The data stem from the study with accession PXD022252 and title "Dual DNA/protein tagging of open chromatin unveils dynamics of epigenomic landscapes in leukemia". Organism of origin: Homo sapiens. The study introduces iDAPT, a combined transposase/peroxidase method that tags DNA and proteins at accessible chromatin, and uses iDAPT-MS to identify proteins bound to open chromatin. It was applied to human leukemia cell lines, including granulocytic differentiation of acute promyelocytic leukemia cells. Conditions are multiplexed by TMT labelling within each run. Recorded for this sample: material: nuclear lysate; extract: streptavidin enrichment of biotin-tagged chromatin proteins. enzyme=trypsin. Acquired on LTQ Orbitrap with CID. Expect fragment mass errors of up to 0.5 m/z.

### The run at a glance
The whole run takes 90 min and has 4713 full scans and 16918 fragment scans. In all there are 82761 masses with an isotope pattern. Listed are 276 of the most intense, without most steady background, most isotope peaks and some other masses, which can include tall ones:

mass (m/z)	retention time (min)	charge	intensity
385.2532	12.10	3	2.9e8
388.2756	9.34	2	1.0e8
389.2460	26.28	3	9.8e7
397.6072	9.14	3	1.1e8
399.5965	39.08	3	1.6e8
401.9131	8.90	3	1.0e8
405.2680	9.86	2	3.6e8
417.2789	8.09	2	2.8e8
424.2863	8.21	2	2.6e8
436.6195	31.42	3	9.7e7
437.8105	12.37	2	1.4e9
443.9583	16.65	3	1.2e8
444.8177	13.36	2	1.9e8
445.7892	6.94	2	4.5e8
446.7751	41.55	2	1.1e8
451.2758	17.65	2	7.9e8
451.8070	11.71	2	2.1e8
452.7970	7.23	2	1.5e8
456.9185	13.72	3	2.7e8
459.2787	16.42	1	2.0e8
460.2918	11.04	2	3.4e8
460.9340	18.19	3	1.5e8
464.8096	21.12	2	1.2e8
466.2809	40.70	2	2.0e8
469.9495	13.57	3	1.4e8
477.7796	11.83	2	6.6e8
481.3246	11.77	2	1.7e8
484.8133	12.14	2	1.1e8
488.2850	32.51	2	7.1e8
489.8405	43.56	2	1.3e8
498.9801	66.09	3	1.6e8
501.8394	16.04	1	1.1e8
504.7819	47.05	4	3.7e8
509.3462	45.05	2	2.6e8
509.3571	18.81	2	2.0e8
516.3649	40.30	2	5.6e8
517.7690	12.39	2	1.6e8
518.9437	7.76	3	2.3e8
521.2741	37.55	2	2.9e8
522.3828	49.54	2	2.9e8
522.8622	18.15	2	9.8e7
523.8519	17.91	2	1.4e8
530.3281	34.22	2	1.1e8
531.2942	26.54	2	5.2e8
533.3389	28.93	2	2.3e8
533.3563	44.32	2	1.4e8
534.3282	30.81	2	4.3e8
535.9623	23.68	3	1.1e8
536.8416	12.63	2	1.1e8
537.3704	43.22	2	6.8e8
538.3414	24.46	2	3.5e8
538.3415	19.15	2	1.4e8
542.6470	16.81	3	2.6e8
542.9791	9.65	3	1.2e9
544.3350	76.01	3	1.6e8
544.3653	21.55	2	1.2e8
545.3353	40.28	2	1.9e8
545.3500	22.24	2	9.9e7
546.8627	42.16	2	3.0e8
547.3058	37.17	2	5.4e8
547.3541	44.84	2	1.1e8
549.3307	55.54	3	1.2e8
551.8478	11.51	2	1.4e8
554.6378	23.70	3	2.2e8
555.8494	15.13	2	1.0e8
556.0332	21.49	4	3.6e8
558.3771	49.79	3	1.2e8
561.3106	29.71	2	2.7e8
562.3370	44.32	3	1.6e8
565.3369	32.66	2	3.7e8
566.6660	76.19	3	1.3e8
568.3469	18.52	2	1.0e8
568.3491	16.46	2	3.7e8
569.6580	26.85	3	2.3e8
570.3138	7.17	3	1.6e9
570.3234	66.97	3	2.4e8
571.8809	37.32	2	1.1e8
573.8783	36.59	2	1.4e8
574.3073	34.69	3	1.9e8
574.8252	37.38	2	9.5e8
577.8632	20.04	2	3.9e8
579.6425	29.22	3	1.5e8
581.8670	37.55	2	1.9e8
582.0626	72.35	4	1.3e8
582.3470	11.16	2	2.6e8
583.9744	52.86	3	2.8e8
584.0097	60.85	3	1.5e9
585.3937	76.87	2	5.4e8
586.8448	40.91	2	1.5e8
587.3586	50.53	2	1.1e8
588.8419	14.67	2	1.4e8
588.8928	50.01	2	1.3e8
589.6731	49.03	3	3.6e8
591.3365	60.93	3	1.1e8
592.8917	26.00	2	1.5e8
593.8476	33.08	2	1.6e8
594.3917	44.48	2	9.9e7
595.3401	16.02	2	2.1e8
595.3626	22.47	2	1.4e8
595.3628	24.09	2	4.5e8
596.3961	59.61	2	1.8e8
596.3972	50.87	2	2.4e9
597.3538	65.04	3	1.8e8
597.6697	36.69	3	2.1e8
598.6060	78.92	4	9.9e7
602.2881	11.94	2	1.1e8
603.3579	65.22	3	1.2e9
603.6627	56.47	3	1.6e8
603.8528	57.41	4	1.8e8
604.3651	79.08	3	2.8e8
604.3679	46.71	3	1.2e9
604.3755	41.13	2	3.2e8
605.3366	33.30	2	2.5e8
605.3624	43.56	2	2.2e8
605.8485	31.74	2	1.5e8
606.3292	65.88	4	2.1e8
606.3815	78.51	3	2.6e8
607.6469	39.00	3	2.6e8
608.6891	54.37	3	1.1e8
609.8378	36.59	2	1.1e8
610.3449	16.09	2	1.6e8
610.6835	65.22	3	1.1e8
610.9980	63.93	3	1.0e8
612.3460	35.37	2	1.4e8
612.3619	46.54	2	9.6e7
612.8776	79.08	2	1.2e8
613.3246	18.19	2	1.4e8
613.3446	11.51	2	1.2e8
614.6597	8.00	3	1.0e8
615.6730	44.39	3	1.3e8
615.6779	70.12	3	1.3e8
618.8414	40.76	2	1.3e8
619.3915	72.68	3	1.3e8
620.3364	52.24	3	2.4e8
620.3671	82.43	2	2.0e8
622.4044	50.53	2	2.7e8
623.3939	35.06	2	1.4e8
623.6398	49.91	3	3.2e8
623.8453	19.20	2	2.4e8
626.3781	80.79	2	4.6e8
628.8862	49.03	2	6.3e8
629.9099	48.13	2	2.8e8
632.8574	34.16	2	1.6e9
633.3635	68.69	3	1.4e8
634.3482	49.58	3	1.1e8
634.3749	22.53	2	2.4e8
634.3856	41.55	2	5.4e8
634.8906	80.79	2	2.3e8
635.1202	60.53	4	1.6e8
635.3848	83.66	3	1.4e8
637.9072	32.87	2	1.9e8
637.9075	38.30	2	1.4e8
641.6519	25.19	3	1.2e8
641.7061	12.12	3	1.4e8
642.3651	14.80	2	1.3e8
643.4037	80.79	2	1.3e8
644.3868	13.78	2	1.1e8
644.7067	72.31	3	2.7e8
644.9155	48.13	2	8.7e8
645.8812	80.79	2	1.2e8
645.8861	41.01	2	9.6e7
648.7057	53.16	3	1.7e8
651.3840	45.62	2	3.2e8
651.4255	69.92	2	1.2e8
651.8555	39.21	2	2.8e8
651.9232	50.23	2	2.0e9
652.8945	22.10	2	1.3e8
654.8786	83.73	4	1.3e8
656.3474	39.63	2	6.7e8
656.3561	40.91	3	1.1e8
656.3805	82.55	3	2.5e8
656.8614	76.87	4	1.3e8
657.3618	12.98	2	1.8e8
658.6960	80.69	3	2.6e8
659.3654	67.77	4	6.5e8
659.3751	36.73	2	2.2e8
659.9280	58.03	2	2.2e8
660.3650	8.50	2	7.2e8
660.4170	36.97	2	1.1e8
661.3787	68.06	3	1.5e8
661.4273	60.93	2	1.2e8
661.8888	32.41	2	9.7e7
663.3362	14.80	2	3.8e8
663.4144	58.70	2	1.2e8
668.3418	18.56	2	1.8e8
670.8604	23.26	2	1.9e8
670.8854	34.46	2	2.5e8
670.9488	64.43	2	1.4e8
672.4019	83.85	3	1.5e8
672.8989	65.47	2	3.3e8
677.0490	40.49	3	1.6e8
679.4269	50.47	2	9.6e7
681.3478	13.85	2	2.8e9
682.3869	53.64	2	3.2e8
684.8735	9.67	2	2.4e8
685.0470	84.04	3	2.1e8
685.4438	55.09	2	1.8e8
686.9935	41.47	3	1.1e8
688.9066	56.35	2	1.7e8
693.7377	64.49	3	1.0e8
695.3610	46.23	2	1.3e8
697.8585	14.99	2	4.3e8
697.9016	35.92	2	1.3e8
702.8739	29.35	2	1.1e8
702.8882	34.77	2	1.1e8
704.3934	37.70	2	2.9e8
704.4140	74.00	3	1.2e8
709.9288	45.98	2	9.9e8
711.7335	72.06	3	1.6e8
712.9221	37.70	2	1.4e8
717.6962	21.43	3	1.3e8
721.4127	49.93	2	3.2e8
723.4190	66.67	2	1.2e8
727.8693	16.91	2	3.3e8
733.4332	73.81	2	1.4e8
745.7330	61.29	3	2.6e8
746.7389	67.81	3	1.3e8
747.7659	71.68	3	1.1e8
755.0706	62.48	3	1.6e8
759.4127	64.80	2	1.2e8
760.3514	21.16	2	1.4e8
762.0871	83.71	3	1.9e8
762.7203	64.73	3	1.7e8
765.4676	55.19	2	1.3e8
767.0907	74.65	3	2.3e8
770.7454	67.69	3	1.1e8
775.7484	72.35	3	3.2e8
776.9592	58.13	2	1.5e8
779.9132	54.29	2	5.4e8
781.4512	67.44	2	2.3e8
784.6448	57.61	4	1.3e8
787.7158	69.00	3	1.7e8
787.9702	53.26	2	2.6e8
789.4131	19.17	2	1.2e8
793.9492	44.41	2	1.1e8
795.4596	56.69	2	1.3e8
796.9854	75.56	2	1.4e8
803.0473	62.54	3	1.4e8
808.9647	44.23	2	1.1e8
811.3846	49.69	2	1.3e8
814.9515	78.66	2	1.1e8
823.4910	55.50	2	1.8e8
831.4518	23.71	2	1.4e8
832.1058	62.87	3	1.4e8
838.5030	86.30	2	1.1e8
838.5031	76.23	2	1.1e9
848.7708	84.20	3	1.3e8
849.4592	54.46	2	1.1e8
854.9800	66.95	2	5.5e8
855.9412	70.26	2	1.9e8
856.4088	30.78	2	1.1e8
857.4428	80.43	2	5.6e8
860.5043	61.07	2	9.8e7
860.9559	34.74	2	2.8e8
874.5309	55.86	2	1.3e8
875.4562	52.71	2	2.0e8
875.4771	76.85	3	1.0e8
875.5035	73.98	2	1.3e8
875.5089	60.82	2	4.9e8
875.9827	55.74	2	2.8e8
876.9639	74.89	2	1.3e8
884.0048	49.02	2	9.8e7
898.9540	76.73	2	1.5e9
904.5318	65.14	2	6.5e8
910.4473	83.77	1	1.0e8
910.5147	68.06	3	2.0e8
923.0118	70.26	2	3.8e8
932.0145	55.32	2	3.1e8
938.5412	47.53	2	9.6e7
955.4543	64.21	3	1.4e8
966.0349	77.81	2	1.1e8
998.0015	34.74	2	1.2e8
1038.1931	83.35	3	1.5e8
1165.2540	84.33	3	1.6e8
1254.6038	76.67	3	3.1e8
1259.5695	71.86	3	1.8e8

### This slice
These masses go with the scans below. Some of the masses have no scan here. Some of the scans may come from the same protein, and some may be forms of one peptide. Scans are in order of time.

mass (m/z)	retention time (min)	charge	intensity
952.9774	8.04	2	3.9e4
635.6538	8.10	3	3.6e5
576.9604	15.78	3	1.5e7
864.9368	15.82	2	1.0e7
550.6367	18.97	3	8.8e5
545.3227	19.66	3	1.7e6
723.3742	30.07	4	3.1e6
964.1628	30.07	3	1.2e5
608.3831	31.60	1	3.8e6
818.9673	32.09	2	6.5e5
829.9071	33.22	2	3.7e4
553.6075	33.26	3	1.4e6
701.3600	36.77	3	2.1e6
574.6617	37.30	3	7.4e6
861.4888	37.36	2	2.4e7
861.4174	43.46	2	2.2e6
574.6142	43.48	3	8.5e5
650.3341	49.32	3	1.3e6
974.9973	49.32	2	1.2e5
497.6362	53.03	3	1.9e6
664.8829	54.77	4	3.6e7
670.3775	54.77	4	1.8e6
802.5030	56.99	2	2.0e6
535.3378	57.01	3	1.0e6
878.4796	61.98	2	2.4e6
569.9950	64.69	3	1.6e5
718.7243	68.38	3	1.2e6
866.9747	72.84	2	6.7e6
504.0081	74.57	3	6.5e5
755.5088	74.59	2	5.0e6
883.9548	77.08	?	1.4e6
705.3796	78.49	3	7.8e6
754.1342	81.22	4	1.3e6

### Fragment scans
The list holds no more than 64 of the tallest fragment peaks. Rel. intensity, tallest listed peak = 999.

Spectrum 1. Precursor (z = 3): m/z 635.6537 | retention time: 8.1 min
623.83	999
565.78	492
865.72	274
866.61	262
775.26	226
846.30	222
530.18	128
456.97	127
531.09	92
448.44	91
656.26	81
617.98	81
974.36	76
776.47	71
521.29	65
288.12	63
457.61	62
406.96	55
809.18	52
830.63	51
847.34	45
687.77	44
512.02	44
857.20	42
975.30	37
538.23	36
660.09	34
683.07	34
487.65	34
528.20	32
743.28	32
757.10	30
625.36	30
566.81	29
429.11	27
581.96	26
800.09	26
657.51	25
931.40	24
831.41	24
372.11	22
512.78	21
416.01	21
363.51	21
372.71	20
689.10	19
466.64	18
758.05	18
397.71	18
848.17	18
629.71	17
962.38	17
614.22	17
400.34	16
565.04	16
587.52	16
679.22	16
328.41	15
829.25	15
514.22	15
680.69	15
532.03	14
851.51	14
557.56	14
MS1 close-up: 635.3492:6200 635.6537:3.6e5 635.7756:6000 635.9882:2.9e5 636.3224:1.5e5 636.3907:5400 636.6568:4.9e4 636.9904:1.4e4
Suggested sequence: [TMT6plex]-AQVQSSTQADEDQIR [0.99]
Peak labels:
  288.12 y2
  775.26 y6
  846.30 y7
  974.36 y8
  487.65 y8^2+
  538.23 y9^2+
  625.36 y11^2+
  429.11 b2
  528.20 b3
  656.26 b4
  743.28 b5
  931.40 b7
  530.18 b8^2+
  565.78 b9^2+
  687.77 b11^2+
  865.72 b14^2+
  847.34 y7 M+1
  975.30 y8 M+1

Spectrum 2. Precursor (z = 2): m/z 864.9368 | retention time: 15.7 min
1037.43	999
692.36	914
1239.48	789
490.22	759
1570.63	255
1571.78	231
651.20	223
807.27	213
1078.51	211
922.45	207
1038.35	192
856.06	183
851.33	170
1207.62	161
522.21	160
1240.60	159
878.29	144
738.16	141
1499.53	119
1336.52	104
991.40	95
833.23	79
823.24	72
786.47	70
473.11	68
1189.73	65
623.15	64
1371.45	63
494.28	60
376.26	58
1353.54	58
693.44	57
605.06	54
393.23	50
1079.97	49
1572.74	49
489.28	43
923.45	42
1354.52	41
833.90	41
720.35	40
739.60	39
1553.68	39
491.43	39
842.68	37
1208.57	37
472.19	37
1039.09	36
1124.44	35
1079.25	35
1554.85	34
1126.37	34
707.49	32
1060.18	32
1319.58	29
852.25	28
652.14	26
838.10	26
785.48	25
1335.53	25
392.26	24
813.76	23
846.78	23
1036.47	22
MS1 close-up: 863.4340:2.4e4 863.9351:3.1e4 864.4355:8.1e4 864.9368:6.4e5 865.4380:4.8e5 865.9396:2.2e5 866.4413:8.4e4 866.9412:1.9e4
Suggested sequence: [TMT6plex]-YEESLADSDNK[TMT6plex] [0.99]
Peak labels:
  376.26 y1
  490.22 y2
  692.36 y4
  807.27 y5
  878.29 y6
  991.40 y7
  1078.51 y8
  1207.62 y9
  1336.52 y10
  393.23 b1
  522.21 b2
  651.20 b3
  738.16 b4
  851.33 b5
  922.45 b6
  1037.43 b7
  1124.44 b8
  1239.48 b9
  1353.54 b10
  472.19 y2-H2O
  473.11 y2-NH3
  1319.58 y10-NH3
  720.35 b4-H2O
  1335.53 b10-H2O
  494.28 a2
  623.15 a3
  856.06 parent-H2O^2+
  652.14 b3 M+1
  693.44 y4 M+1
  852.25 b5 M+1
  923.45 b6 M+1
  1038.35 b7 M+1
  1208.57 y9 M+1
  1240.60 b9 M+1
  1354.52 b10 M+1

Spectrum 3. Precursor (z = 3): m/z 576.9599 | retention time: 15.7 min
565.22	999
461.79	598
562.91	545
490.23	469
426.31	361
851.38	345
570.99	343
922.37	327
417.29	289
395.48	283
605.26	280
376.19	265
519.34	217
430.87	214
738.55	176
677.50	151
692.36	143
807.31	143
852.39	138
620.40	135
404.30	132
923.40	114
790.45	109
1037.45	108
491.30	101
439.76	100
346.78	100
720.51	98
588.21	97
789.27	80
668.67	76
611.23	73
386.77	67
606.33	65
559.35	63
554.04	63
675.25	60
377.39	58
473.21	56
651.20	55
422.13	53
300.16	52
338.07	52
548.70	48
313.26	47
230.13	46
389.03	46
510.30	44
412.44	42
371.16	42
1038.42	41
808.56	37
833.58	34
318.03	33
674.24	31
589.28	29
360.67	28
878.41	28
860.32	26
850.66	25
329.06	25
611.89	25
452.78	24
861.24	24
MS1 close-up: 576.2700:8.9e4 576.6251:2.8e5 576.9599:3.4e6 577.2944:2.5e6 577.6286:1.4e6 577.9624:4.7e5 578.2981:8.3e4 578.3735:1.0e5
The same neutral mass as scan 2, in a different charge state and at about the same time. The peaks in common include scan 2's b5, b6, b7, y1, y2, y4, y5 and y6.
Suggested sequence: [TMT6plex]-YEESLADSDNK[TMT6plex] [0.99]
Peak labels:
  376.19 y1
  490.23 y2
  605.26 y3
  692.36 y4
  346.78 y4^2+
  807.31 y5
  404.30 y5^2+
  878.41 y6
  439.76 y6^2+
  651.20 b3
  851.38 b5
  426.31 b5^2+
  922.37 b6
  461.79 b6^2+
  1037.45 b7
  519.34 b7^2+
  562.91 b8^2+
  620.40 b9^2+
  677.50 b10^2+
  473.21 y2-NH3
  588.21 y3-NH3
  674.24 y4-H2O
  675.25 y4-NH3
  789.27 y5-H2O
  860.32 y6-H2O
  430.87 y6-H2O^2+
  417.29 b5-H2O^2+
  611.23 b9-H2O^2+
  570.99 parent-H2O^3+
  491.30 y2 M+1
  589.28 y3-NH3 M+1
  606.33 y3 M+1
  852.39 b5 M+1
  923.40 b6 M+1
  1038.42 b7 M+1

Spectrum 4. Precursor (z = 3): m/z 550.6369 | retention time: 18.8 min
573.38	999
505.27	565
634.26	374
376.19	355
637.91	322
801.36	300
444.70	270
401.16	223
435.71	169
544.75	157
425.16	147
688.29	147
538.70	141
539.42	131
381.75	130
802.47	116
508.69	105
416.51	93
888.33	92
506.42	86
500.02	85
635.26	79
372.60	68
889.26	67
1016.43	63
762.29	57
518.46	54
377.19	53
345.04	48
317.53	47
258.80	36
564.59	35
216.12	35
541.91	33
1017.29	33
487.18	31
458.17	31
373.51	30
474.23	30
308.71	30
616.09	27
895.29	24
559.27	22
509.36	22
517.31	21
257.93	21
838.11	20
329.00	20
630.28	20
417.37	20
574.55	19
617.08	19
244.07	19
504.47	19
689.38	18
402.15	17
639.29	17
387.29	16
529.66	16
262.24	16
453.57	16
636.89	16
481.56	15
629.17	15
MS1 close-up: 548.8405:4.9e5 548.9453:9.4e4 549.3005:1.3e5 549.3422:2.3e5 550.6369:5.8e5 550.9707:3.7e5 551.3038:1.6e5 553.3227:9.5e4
Suggested sequence: [TMT6plex]-EVTELSQEEK[TMT6plex] [0.99]
Peak labels:
  376.19 y1
  505.27 y2
  634.26 y3
  762.29 y4
  381.75 y4^2+
  425.16 y5^2+
  458.17 b2
  559.27 b3
  688.29 b4
  801.36 b5
  401.16 b5^2+
  888.33 b6
  444.70 b6^2+
  1016.43 b7
  508.69 b7^2+
  573.38 b8^2+
  637.91 b9^2+
  487.18 y2-H2O
  435.71 b6-H2O^2+
  544.75 parent-H2O^3+
  377.19 y1 M+1
  506.42 y2 M+1
  635.26 y3 M+1
  689.38 b4 M+1
  802.47 b5 M+1
  889.26 b6 M+1
  1017.29 b7 M+1

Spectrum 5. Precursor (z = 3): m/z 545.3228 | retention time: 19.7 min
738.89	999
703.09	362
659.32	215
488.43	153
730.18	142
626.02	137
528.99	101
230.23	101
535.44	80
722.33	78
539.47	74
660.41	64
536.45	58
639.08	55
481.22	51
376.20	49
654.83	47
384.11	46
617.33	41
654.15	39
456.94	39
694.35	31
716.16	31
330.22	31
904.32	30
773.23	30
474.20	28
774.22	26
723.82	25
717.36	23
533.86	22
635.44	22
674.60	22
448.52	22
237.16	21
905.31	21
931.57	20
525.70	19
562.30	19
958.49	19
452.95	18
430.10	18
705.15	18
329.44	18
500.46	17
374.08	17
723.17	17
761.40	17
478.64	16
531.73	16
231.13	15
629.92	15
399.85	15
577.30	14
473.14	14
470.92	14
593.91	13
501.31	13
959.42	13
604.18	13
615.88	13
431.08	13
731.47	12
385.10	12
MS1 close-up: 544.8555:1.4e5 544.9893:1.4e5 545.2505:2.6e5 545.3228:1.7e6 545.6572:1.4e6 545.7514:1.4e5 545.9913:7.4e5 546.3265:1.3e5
Suggested sequence: [TMT6plex]-PGPPGSPRPWK[TMT6plex] [0.99]
Peak labels:
  376.20 y1
  659.32 y3
  330.22 y3^2+
  456.94 y5^2+
  528.99 y7^2+
  626.02 y9^2+
  384.11 b2
  481.22 b3
  635.44 b5
  722.33 b6
  488.43 b8^2+
  385.10 b2 M+1
  660.41 y3 M+1
  723.17 b6 M+1

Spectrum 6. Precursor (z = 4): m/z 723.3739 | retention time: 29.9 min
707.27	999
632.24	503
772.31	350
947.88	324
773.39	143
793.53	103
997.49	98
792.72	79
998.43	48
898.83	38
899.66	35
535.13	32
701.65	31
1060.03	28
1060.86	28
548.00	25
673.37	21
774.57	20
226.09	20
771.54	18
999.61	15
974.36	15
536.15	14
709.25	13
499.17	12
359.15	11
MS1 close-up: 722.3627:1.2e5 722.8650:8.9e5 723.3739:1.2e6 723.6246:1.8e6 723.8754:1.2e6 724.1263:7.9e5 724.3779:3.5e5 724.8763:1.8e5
Suggested sequence: [TMT6plex]-AVESGVPQPPDPPVQRDEEEEK[TMT6plex] [0.90]
Peak labels:
  792.72 y11^2+
  898.83 y13^2+
  947.88 y14^2+
  632.24 y14^3+
  1060.03 y16^2+
  707.27 y16^3+
  673.37 b5
  772.31 b6
  997.49 b8
  548.00 b9^2+
  773.39 b6 M+1
  998.43 b8 M+1

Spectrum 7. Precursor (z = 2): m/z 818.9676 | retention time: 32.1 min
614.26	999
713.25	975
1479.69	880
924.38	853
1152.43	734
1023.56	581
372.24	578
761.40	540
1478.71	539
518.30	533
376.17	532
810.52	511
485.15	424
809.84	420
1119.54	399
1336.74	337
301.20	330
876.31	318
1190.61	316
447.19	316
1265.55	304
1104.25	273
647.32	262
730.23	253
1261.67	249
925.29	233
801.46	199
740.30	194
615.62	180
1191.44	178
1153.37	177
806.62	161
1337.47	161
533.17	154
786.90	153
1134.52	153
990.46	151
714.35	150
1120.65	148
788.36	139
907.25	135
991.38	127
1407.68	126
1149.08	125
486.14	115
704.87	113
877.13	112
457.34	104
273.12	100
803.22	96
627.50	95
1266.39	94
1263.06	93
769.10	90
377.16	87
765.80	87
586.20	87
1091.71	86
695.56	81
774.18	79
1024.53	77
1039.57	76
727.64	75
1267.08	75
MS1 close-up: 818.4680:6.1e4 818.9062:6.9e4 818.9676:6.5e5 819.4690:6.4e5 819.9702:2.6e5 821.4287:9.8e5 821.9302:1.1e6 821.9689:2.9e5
Suggested sequence: [TMT6plex]-AAIEVYNEAAK[TMT6plex] [0.99]
Peak labels:
  376.17 y1
  447.19 y2
  518.30 y3
  647.32 y4
  761.40 y5
  924.38 y6
  1023.56 y7
  1152.43 y8
  1265.55 y9
  1336.74 y10
  301.20 b1
  372.24 b2
  485.15 b3
  614.26 b4
  713.25 b5
  876.31 b6
  990.46 b7
  1119.54 b8
  1190.61 b9
  1261.67 b10
  1134.52 y8-H2O
  273.12 a1
  457.34 a3
  586.20 a4
  809.84 parent-H2O^2+
  377.16 y1 M+1
  486.14 b3 M+1
  714.35 b5 M+1
  877.13 b6 M+1
  925.29 y6 M+1
  1024.53 y7 M+1
  1120.65 b8 M+1
  1153.37 y8 M+1
  1191.44 b9 M+1
  1266.39 y9 M+1

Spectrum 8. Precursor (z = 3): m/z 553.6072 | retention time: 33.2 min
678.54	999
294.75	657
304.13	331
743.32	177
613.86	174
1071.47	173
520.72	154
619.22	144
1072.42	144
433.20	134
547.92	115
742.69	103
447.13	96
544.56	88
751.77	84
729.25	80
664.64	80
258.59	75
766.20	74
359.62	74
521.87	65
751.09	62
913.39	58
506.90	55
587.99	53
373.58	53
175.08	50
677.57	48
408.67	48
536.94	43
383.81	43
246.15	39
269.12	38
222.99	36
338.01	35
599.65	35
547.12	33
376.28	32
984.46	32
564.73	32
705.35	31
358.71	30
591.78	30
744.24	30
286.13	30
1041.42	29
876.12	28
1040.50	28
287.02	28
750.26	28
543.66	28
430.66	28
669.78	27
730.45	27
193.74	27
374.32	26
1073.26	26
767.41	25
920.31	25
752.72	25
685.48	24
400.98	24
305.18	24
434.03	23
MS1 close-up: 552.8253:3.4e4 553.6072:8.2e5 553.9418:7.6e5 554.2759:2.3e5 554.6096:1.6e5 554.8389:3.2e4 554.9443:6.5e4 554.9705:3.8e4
Suggested sequence: [TMT6plex]-RSDSAFFWEER [0.99]
Peak labels:
  175.08 y1
  304.13 y2
  433.20 y3
  619.22 y4
  383.81 y5^2+
  913.39 y6
  984.46 y7
  1071.47 y8
  294.75 b3^2+
  447.13 b6^2+
  1040.50 b7
  520.72 b7^2+
  613.86 b8^2+
  678.54 b9^2+
  743.32 b10^2+
  286.13 y2-H2O
  547.92 parent-H2O^3+
  434.03 y3 M+1
  1072.42 y8 M+1

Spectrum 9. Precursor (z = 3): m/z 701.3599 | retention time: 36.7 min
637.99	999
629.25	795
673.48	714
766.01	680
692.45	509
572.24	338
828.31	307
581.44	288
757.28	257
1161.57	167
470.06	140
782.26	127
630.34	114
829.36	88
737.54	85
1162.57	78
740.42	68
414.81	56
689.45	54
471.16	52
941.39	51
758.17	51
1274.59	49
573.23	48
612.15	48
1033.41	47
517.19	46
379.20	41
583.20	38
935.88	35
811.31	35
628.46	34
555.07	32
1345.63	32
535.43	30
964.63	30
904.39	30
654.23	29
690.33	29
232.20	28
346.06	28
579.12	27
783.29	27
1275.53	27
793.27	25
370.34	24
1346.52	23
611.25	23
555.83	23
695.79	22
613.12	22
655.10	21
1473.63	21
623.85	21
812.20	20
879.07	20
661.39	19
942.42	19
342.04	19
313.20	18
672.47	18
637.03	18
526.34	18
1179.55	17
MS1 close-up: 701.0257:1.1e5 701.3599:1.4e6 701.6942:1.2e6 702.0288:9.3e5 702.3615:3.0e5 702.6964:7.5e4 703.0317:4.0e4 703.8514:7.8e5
Suggested sequence: [TMT6plex]-VSYIPDEQIAQGPENGR [0.99]
Peak labels:
  232.20 y2
  346.06 y3
  572.24 y5
  629.25 y6
  757.28 y7
  379.20 y7^2+
  828.31 y8
  414.81 y8^2+
  941.39 y9
  535.43 y10^2+
  692.45 b4
  904.39 b6
  1033.41 b7
  1161.57 b8
  581.44 b8^2+
  1274.59 b9
  637.99 b9^2+
  1345.63 b10
  673.48 b10^2+
  1473.63 b11
  737.54 b11^2+
  766.01 b12^2+
  935.88 b15^2+
  964.63 b16^2+
  611.25 y6-H2O
  612.15 y6-NH3
  811.31 y8-NH3
  573.23 y5 M+1
  613.12 y6-NH3 M+1
  630.34 y6 M+1
  758.17 y7 M+1
  812.20 y8-NH3 M+1
  829.36 y8 M+1
  942.42 y9 M+1
  1162.57 b8 M+1
  1275.53 b9 M+1
  1346.52 b10 M+1

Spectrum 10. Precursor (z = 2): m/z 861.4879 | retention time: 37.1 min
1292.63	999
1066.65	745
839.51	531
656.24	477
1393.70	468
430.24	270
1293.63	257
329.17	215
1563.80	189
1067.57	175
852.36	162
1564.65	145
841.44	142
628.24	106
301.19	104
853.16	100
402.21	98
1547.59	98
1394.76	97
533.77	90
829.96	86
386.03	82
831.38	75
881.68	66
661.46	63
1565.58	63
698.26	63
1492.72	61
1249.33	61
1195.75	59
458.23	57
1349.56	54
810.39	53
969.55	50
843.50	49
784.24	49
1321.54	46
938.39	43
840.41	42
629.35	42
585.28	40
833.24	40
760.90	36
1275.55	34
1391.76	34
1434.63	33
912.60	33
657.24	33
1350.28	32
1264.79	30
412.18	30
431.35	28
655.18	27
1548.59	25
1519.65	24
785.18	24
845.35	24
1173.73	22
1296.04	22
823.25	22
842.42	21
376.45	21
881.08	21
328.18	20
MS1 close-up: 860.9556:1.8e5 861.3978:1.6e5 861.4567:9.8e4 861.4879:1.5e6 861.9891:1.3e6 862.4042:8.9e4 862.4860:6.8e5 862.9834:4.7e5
Suggested sequence: [TMT6plex]-VTPEPGAGPTQGLLR [0.99]
Peak labels:
  458.23 y4
  841.44 y8
  912.60 y9
  969.55 y10
  1066.65 y11
  533.77 y11^2+
  1292.63 y13
  1393.70 y14
  329.17 b1
  430.24 b2
  656.24 b4
  810.39 b6
  938.39 b8
  1321.54 b12
  1434.63 b13
  1275.55 y13-NH3
  301.19 a1
  402.21 a2
  628.24 a4
  852.36 parent-H2O^2+
  431.35 b2 M+1
  657.24 b4 M+1
  842.42 y8 M+1
  1067.57 y11 M+1
  1293.63 y13 M+1
  1394.76 y14 M+1

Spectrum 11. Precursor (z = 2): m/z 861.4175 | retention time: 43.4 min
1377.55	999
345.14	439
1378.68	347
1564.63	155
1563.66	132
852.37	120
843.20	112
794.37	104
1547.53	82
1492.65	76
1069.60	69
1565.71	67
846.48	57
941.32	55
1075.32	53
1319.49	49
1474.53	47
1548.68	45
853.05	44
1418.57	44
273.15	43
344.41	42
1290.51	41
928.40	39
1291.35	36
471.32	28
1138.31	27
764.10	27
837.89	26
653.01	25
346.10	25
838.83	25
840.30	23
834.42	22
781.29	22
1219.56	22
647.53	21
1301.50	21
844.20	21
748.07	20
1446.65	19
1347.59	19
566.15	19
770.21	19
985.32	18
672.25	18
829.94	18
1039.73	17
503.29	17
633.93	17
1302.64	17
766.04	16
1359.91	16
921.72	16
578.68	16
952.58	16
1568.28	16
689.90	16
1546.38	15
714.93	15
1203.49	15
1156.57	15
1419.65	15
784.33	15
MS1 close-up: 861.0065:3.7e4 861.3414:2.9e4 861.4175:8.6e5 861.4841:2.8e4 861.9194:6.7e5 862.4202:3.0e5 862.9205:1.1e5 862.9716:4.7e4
Suggested sequence: [TMT6plex]-N[Deamidated]SSQFFQSYVER [0.90]
Peak labels:
  566.15 y4
  781.29 y6
  928.40 y7
  1075.32 y8
  1290.51 y10
  1377.55 y11
  345.14 b1
  794.37 b5
  941.32 b6
  1069.60 b7
  1319.49 b9
  1418.57 b10
  1547.53 b11
  1138.31 b8-H2O
  1301.50 b9-H2O
  852.37 parent-H2O^2+
  1291.35 y10 M+1
  1378.68 y11 M+1
  1419.65 b10 M+1
  1548.68 b11 M+1

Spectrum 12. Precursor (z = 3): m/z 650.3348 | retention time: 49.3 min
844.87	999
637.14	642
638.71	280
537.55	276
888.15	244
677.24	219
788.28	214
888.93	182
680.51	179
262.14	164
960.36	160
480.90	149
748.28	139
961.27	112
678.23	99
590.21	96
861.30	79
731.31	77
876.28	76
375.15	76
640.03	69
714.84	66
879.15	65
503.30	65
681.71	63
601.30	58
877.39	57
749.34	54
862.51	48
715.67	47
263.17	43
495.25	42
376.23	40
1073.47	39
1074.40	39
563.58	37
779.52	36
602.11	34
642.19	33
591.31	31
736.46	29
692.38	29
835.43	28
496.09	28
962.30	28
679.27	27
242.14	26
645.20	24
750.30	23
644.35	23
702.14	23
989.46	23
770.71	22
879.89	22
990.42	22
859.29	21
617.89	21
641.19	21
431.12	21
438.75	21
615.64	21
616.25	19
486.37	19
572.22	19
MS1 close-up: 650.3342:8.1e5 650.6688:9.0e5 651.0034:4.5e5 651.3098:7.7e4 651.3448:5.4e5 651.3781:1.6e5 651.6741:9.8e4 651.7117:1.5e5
Suggested sequence: [TMT6plex]-DWSN[Deamidated]GAVLQASSQLSR [0.90]
Peak labels:
  262.14 y2
  375.15 y3
  590.21 y5
  677.24 y6
  748.28 y7
  876.28 y8
  438.75 y8^2+
  989.46 y9
  495.25 y9^2+
  861.30 b6
  960.36 b7
  480.90 b7^2+
  1073.47 b8
  537.55 b8^2+
  637.14 b10^2+
  680.51 b11^2+
  788.28 b13^2+
  844.87 b14^2+
  888.15 b15^2+
  572.22 y5-H2O
  731.31 y7-NH3
  591.31 y5 M+1
  678.23 y6 M+1
  749.34 y7 M+1
  961.27 b7 M+1

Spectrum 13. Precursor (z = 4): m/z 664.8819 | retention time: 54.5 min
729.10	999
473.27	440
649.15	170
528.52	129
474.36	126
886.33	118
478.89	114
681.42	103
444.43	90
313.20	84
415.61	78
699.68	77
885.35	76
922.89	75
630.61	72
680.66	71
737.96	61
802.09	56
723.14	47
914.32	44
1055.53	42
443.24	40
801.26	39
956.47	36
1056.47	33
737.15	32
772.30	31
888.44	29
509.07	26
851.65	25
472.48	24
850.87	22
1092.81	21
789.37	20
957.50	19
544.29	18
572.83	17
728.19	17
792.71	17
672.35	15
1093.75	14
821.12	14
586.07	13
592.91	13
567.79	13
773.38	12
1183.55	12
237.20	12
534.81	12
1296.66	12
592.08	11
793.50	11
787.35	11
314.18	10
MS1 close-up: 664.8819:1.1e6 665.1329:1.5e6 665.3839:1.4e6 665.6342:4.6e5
Suggested sequence: [TMT6plex]-DAGEGLLAVQITDQEGK[TMT6plex]PK[TMT6plex] [0.99]
Peak labels:
  473.27 y2
  444.43 y4^2+
  850.87 y11^2+
  886.33 y12^2+
  729.10 y16^3+
  772.30 b6
  443.24 b7^2+
  956.47 b8
  478.89 b8^2+
  1055.53 b9
  528.52 b9^2+
  1296.66 b11
  649.15 b11^2+
  474.36 y2 M+1
  773.38 b6 M+1
  957.50 b8 M+1
  1056.47 b9 M+1

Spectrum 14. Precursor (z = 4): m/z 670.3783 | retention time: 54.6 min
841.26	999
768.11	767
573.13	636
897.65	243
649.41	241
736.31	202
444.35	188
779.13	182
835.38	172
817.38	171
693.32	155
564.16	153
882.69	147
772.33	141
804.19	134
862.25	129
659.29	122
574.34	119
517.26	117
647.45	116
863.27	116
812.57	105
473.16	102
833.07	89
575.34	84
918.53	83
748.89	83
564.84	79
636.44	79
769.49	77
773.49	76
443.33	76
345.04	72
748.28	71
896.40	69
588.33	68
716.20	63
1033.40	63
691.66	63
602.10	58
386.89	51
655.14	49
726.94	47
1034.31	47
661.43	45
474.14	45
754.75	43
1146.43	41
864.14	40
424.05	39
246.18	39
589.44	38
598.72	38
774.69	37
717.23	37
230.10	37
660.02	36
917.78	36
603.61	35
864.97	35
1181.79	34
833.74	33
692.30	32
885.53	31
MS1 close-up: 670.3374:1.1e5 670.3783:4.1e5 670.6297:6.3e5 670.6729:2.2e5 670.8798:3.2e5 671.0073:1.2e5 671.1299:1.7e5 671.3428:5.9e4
Against scan 13, the neutral mass is about 21.99 Da heavier. The peaks in common include that scan's b6 and y4^2+. Moved by the same mass, divided by the ion's charge: that scan's y11^2+ to 862.25, y12^2+ to 897.65, y16^3+ to 736.31.
Suggested sequence: [TMT6plex]-DAGEGLLAVQITDQEGK[TMT6plex]PK[TMT6plex] and a sodium ion in place of a proton (+21.982 Da), position not fixed by the fragments [0.90]
Peak labels:
  444.35 y4^2+
  573.13 y6^2+
  748.89 y9^2+
  862.25 y11^2+
  897.65 y12^2+
  693.32 y15^3+
  736.31 y16^3+
  779.13 y18^3+
  345.04 b1
  602.10 b4
  659.29 b5
  772.33 b6
  885.53 b7
  768.11 b13^2+
  896.40 b15^2+
  473.16 y2 or b3
  812.57 y10^2+ or y3-H2O
  773.49 b6 M+1

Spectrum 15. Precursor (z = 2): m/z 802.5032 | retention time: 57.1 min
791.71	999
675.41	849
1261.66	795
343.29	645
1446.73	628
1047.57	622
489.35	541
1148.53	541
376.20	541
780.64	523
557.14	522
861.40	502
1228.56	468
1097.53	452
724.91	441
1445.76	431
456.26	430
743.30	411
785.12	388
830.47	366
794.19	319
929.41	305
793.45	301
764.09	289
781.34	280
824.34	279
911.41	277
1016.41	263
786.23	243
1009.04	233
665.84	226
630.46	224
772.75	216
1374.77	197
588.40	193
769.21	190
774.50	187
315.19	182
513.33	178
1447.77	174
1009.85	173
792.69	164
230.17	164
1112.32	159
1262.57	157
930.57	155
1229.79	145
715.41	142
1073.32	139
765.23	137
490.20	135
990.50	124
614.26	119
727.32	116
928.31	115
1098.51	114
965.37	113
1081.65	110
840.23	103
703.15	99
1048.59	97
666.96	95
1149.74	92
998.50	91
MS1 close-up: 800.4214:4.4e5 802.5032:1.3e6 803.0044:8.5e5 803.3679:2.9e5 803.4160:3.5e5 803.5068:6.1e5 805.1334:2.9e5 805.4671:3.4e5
Suggested sequence: [TMT6plex]-ILTGESVSVIK[TMT6plex] [0.99]
Peak labels:
  376.20 y1
  489.35 y2
  588.40 y3
  675.41 y4
  774.50 y5
  861.40 y6
  990.50 y7
  1047.57 y8
  1148.53 y9
  1261.66 y10
  343.29 b1
  456.26 b2
  557.14 b3
  614.26 b4
  743.30 b5
  830.47 b6
  929.41 b7
  1016.41 b8
  1228.56 b10
  911.41 b7-H2O
  998.50 b8-H2O
  1097.53 b9-H2O
  315.19 a1
  715.41 a5
  793.45 parent-H2O^2+
  490.20 y2 M+1
  930.57 b7 M+1
  1048.59 y8 M+1
  1098.51 b9-H2O M+1
  1262.57 y10 M+1

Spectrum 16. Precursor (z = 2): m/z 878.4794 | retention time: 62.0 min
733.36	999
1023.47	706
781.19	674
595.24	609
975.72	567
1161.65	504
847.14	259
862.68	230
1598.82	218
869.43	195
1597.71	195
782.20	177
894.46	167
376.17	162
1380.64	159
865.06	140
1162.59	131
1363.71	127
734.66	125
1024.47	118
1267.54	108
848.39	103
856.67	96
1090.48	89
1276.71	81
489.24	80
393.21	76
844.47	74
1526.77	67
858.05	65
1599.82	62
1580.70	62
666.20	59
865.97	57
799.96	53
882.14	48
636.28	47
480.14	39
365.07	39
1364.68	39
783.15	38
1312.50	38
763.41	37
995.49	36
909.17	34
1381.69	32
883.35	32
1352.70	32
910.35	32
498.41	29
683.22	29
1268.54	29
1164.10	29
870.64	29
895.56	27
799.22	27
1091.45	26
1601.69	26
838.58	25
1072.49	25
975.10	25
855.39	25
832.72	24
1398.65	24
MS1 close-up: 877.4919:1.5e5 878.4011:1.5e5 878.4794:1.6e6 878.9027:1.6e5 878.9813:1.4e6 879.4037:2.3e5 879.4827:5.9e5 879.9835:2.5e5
Suggested sequence: [TMT6plex]-YSDADIEPFLK[TMT6plex] [0.99]
Peak labels:
  376.17 y1
  489.24 y2
  636.28 y3
  733.36 y4
  862.68 y5
  975.72 y6
  1090.48 y7
  1161.65 y8
  1276.71 y9
  1363.71 y10
  393.21 b1
  480.14 b2
  595.24 b3
  666.20 b4
  781.19 b5
  894.46 b6
  1023.47 b7
  1267.54 b9
  1380.64 b10
  844.47 y5-H2O
  1072.49 y7-H2O
  763.41 b5-H2O
  995.49 a7
  1352.70 a10
  869.43 parent-H2O^2+
  782.20 b5 M+1
  895.56 b6 M+1
  1024.47 b7 M+1
  1091.45 y7 M+1
  1162.59 y8 M+1
  1268.54 b9 M+1
  1364.68 y10 M+1
  1381.69 b10 M+1

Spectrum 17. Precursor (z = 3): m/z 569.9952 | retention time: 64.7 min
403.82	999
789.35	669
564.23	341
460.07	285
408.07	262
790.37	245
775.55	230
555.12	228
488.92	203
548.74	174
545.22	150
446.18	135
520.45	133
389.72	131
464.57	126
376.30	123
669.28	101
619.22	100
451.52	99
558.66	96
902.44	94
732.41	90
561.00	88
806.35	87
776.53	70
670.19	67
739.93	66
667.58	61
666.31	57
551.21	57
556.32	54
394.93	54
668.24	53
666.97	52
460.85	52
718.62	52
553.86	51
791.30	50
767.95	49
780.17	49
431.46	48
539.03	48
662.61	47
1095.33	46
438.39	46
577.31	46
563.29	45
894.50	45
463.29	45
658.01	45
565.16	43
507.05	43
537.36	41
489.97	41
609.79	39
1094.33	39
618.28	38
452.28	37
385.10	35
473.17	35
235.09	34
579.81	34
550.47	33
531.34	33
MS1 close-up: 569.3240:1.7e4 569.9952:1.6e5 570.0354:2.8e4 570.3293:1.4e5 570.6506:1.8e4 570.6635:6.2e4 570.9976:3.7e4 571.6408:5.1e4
Suggested sequence: [TMT6plex]-LPN[Deamidated]NHIGISFIPR [0.90]; [TMT6plex]-LPNN[Deamidated]HIGISFIPR [0.05]
Peak labels (top candidate):
  619.22 y5
  732.41 y6
  789.35 y7
  902.44 y8
  520.45 y9^2+
  577.31 y10^2+
  555.12 b3
  669.28 b4
  806.35 b5
  403.82 b5^2+
  460.07 b6^2+
  488.92 b7^2+
  545.22 b8^2+
  564.23 parent-H2O^3+
  790.37 y7 M+1

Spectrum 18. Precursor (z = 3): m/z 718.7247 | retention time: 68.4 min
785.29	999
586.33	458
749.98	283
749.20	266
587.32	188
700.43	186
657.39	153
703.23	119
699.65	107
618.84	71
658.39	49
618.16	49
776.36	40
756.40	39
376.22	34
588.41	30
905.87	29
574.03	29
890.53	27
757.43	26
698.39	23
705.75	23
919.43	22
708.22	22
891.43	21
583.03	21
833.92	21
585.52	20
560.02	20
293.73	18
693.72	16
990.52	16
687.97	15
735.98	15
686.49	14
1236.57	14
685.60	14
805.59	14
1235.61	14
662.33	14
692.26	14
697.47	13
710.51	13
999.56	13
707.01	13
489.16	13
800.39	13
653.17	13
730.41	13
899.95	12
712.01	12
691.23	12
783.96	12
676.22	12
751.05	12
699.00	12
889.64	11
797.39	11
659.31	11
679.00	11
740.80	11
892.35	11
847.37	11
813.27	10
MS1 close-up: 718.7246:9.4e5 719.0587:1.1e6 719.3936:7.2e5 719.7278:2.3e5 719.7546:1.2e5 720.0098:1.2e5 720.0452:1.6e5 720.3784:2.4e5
Suggested sequence: [TMT6plex]-YDPATNSWAYVAPLK[TMT6plex] [0.99]
Peak labels:
  376.22 y1
  586.33 y3
  657.39 y4
  756.40 y5
  919.43 y6
  891.43 b6
  618.16 b9^2+
  699.65 b10^2+
  749.20 b11^2+
  785.29 b12^2+
  587.32 y3 M+1
  658.39 y4 M+1
  892.35 b6 M+1

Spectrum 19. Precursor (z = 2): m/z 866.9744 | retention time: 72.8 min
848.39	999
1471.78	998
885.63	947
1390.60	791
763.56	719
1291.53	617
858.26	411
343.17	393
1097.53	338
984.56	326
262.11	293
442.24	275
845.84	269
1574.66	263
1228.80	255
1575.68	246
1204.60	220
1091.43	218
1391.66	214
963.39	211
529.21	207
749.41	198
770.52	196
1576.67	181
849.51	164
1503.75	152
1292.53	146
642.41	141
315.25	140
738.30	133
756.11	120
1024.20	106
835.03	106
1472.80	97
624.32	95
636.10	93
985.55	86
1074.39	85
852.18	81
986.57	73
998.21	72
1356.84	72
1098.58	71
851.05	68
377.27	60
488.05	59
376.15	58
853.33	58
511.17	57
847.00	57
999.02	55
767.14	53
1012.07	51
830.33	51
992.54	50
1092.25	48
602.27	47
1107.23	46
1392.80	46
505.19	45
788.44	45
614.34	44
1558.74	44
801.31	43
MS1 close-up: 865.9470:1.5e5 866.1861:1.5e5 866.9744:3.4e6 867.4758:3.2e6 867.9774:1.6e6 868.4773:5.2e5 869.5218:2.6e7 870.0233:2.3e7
Suggested sequence: [TMT6plex]-IVSLQDVLMQDSR [0.99]
Peak labels:
  262.11 y2
  377.27 y3
  505.19 y4
  636.10 y5
  749.41 y6
  848.39 y7
  963.39 y8
  1091.43 y9
  1204.60 y10
  1291.53 y11
  1390.60 y12
  343.17 b1
  442.24 b2
  529.21 b3
  642.41 b4
  770.52 b5
  885.63 b6
  984.56 b7
  1097.53 b8
  1228.80 b9
  1356.84 b10
  1471.78 b11
  1558.74 b12
  830.33 y7-H2O
  1074.39 y9-NH3
  511.17 b3-H2O
  624.32 b4-H2O
  315.25 a1
  614.34 a4
  858.26 parent-H2O^2+
  849.51 y7 M+1
  985.55 b7 M+1
  1092.25 y9 M+1
  1098.58 b8 M+1
  1292.53 y11 M+1
  1391.66 y12 M+1
  1472.80 b11 M+1

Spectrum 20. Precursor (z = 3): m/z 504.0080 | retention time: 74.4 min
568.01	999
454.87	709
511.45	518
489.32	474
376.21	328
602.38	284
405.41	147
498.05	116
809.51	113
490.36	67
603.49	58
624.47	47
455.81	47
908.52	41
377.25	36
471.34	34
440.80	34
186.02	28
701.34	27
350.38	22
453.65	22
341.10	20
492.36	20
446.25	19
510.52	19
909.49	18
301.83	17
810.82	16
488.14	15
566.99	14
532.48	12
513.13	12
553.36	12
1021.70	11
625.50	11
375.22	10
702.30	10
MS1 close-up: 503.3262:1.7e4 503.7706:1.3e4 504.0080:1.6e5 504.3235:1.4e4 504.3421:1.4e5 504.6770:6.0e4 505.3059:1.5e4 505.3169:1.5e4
Suggested sequence: [TMT6plex]-LPLAGQVLLK[TMT6plex] [0.99]
Peak labels:
  376.21 y1
  489.32 y2
  602.38 y3
  701.34 y4
  553.36 b3
  624.47 b4
  341.10 b5^2+
  809.51 b6
  405.41 b6^2+
  908.52 b7
  454.87 b7^2+
  1021.70 b8
  511.45 b8^2+
  568.01 b9^2+
  471.34 y2-H2O
  498.05 parent-H2O^3+
  377.25 y1 M+1
  490.36 y2 M+1
  603.49 y3 M+1
  625.50 b4 M+1
  702.30 y4 M+1
  909.49 b7 M+1

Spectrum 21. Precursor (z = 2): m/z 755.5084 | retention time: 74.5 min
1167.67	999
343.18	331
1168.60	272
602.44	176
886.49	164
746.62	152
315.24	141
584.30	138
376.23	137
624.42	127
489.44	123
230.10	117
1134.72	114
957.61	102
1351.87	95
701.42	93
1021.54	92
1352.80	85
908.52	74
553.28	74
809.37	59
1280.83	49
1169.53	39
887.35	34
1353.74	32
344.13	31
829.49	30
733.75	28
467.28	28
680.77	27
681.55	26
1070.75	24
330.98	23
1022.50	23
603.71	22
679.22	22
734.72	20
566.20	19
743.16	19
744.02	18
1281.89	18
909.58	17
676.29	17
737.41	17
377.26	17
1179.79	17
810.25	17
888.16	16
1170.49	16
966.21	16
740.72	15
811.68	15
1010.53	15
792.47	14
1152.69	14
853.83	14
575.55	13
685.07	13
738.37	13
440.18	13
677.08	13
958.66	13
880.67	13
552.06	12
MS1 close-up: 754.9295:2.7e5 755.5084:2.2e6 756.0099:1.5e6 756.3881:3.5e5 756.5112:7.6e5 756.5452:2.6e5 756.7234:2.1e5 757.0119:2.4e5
The same neutral mass as scan 20, in a different charge state and at about the same time. Recurring here: that scan's b4, b6, b7, b8, y1, y2, y3 and y4.
Suggested sequence: [TMT6plex]-LPLAGQVLLK[TMT6plex] [0.99]
Peak labels:
  376.23 y1
  489.44 y2
  602.44 y3
  701.42 y4
  829.49 y5
  886.49 y6
  957.61 y7
  1070.75 y8
  1167.67 y9
  343.18 b1
  553.28 b3
  624.42 b4
  809.37 b6
  908.52 b7
  1021.54 b8
  1134.72 b9
  315.24 a1
  584.30 y9^2+ or y3-H2O
  746.62 parent-H2O^2+
  377.26 y1 M+1
  810.25 b6 M+1
  887.35 y6 M+1
  909.58 b7 M+1
  958.66 y7 M+1
  1022.50 b8 M+1
  1168.60 y9 M+1

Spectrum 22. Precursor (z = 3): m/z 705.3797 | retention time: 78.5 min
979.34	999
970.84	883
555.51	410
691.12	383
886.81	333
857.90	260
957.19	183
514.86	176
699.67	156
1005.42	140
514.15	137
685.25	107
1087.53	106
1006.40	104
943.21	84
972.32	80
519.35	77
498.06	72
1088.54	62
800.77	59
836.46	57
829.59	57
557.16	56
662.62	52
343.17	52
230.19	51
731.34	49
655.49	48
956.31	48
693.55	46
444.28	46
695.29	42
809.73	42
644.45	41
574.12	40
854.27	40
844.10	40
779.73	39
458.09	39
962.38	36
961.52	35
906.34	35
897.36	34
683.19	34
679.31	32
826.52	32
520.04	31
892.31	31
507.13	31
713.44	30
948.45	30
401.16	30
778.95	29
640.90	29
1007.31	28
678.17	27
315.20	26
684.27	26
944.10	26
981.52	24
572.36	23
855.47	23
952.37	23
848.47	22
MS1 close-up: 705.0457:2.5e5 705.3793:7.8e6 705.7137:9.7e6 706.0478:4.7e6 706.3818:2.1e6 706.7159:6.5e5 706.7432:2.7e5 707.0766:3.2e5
Suggested sequence: [TMT6plex]-ITISSLQDLTLYNPER with a sodium ion in place of a proton (+21.982 Da); the site is not settled [0.90]
Peak labels:
  401.16 y3
  514.86 y4
  678.17 y5
  892.31 y7
  1005.42 y8
  886.81 y15^2+
  343.17 b1
  444.28 b2
  557.16 b3
  731.34 b5
  972.32 b7
  555.51 b8^2+
  857.90 b13^2+
  970.84 b15^2+
  498.06 y4-NH3
  1006.40 y8 M+1

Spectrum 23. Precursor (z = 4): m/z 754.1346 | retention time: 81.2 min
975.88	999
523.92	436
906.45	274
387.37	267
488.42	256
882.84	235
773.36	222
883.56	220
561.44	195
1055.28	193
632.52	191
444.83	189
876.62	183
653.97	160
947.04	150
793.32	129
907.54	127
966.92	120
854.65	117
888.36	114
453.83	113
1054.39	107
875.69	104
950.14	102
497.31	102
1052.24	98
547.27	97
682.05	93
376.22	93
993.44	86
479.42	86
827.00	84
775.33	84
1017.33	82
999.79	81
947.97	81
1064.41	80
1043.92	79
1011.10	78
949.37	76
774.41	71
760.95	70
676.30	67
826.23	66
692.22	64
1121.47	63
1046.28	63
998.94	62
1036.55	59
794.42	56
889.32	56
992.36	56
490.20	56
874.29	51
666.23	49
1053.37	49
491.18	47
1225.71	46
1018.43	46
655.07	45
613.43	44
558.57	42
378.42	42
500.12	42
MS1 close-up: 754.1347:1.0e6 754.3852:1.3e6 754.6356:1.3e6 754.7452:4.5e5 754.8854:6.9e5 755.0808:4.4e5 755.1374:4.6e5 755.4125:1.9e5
Suggested sequence: [TMT6plex]-FTVDTISAGQGDVMVFVEDPEGNK[TMT6plex] [0.99]
Peak labels:
  376.22 y1
  490.20 y2
  547.27 y3
  676.30 y4
  773.36 y5
  387.37 y5^2+
  888.36 y6
  444.83 y6^2+
  1017.33 y7
  632.52 y9^2+
  682.05 y10^2+
  854.65 y13^2+
  882.84 y14^2+
  947.04 y15^2+
  975.88 y16^2+
  1011.10 y17^2+
  692.22 b4
  793.32 b5
  906.45 b6
  993.44 b7
  1064.41 b8
  1121.47 b9
  760.95 b13^2+
  949.37 b16^2+
  998.94 b17^2+
  775.33 b5-H2O
  523.92 b8-H2O^2+
  1036.55 a8
  1054.39 y18^2+ or b18-H2O^2+
  774.41 y5 M+1
  794.42 b5 M+1
  889.32 y6 M+1
  907.54 b6 M+1
  1018.43 y7 M+1

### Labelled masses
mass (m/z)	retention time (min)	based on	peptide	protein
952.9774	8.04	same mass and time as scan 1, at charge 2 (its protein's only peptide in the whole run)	[TMT6plex]-AQVQSSTQADEDQIR	CEP164 (rests on one peptide)
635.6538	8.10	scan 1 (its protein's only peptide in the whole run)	[TMT6plex]-AQVQSSTQADEDQIR	CEP164 (rests on one peptide)
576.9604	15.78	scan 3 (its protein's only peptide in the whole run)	[TMT6plex]-YEESLADSDNK[TMT6plex]	NIPBL (rests on one peptide)
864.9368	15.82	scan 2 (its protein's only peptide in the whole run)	[TMT6plex]-YEESLADSDNK[TMT6plex]	NIPBL (rests on one peptide)
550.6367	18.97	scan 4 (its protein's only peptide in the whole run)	[TMT6plex]-EVTELSQEEK[TMT6plex]	E2F3 (rests on one peptide)
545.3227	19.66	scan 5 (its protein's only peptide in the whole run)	[TMT6plex]-PGPPGSPRPWK[TMT6plex]	CHAMP1 (rests on one peptide)
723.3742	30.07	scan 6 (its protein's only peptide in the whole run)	[TMT6plex]-AVESGVPQPPDPPVQRDEEEEK[TMT6plex]	BCCIP (rests on one peptide)
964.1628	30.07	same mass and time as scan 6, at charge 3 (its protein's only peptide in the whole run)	[TMT6plex]-AVESGVPQPPDPPVQRDEEEEK[TMT6plex]	BCCIP (rests on one peptide)
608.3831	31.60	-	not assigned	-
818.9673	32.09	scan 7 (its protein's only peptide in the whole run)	[TMT6plex]-AAIEVYNEAAK[TMT6plex]	BBS4 (rests on one peptide)
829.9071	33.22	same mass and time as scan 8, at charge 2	[TMT6plex]-RSDSAFFWEER	ROCK1 (or a close relative)
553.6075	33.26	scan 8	[TMT6plex]-RSDSAFFWEER	ROCK1 (or a close relative)
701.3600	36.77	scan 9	[TMT6plex]-VSYIPDEQIAQGPENGR	IGF2BP1
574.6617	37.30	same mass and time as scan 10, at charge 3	[TMT6plex]-VTPEPGAGPTQGLLR	GATAD2A
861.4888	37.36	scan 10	[TMT6plex]-VTPEPGAGPTQGLLR	GATAD2A
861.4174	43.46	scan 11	[TMT6plex]-N[Deamidated]SSQFFQSYVER	CKAP5
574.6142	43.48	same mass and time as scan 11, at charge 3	[TMT6plex]-N[Deamidated]SSQFFQSYVER	CKAP5
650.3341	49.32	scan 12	[TMT6plex]-DWSN[Deamidated]GAVLQASSQLSR	GATAD2A
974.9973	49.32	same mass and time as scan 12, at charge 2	[TMT6plex]-DWSN[Deamidated]GAVLQASSQLSR	GATAD2A
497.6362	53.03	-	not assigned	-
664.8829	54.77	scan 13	[TMT6plex]-DAGEGLLAVQITDQEGK[TMT6plex]PK[TMT6plex]	FLNB
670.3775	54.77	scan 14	[TMT6plex]-DAGEGLLAVQITDQEGK[TMT6plex]PK[TMT6plex], carrying a sodium ion in place of a proton (+21.982 Da) at an undetermined site	FLNB
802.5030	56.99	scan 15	[TMT6plex]-ILTGESVSVIK[TMT6plex]	ATP2A2 (or a close relative)
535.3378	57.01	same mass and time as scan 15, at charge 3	[TMT6plex]-ILTGESVSVIK[TMT6plex]	ATP2A2 (or a close relative)
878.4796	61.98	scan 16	[TMT6plex]-YSDADIEPFLK[TMT6plex]	CKAP5
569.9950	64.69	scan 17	[TMT6plex]-LPN[Deamidated]NHIGISFIPR (site uncertain)	FLNB
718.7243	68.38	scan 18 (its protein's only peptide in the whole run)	[TMT6plex]-YDPATNSWAYVAPLK[TMT6plex]	KLHL22 (rests on one peptide)
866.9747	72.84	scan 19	[TMT6plex]-IVSLQDVLMQDSR	CDK1
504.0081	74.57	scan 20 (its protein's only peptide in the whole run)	[TMT6plex]-LPLAGQVLLK[TMT6plex]	IGF2BP2 (rests on one peptide)
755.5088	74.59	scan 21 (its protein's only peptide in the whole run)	[TMT6plex]-LPLAGQVLLK[TMT6plex]	IGF2BP2 (rests on one peptide)
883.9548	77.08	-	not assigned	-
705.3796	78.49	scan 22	[TMT6plex]-ITISSLQDLTLYNPER with a sodium ion in place of a proton (+21.982 Da) (unlocalised)	IGF2BP1
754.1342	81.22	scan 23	[TMT6plex]-FTVDTISAGQGDVMVFVEDPEGNK[TMT6plex]	FLNB

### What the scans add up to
- Scans 9 and 22: 2 peptides of Insulin-like growth factor 2 mRNA-binding protein 1 (IGF2BP1, Q9NZI8). These scans cover residues 151-167 and 310-325 of its 577 residues.
- Scans 10 and 12: 2 peptides of Transcriptional repressor p66-alpha (GATAD2A, Q86YP4). These scans cover residues 48-62 and 517-532 of its 633 residues.
- Scans 11 and 16: 2 peptides of Cytoskeleton-associated protein 5 (CKAP5, Q14008). These scans cover residues 1860-1882 of its 2032 residues.
- Scans 13, 14, 17 and 23: 3 peptides of Filamin-B (FLNB, O75369). These scans cover residues 277-300, 1546-1564 and 1957-1969 of its 2602 residues.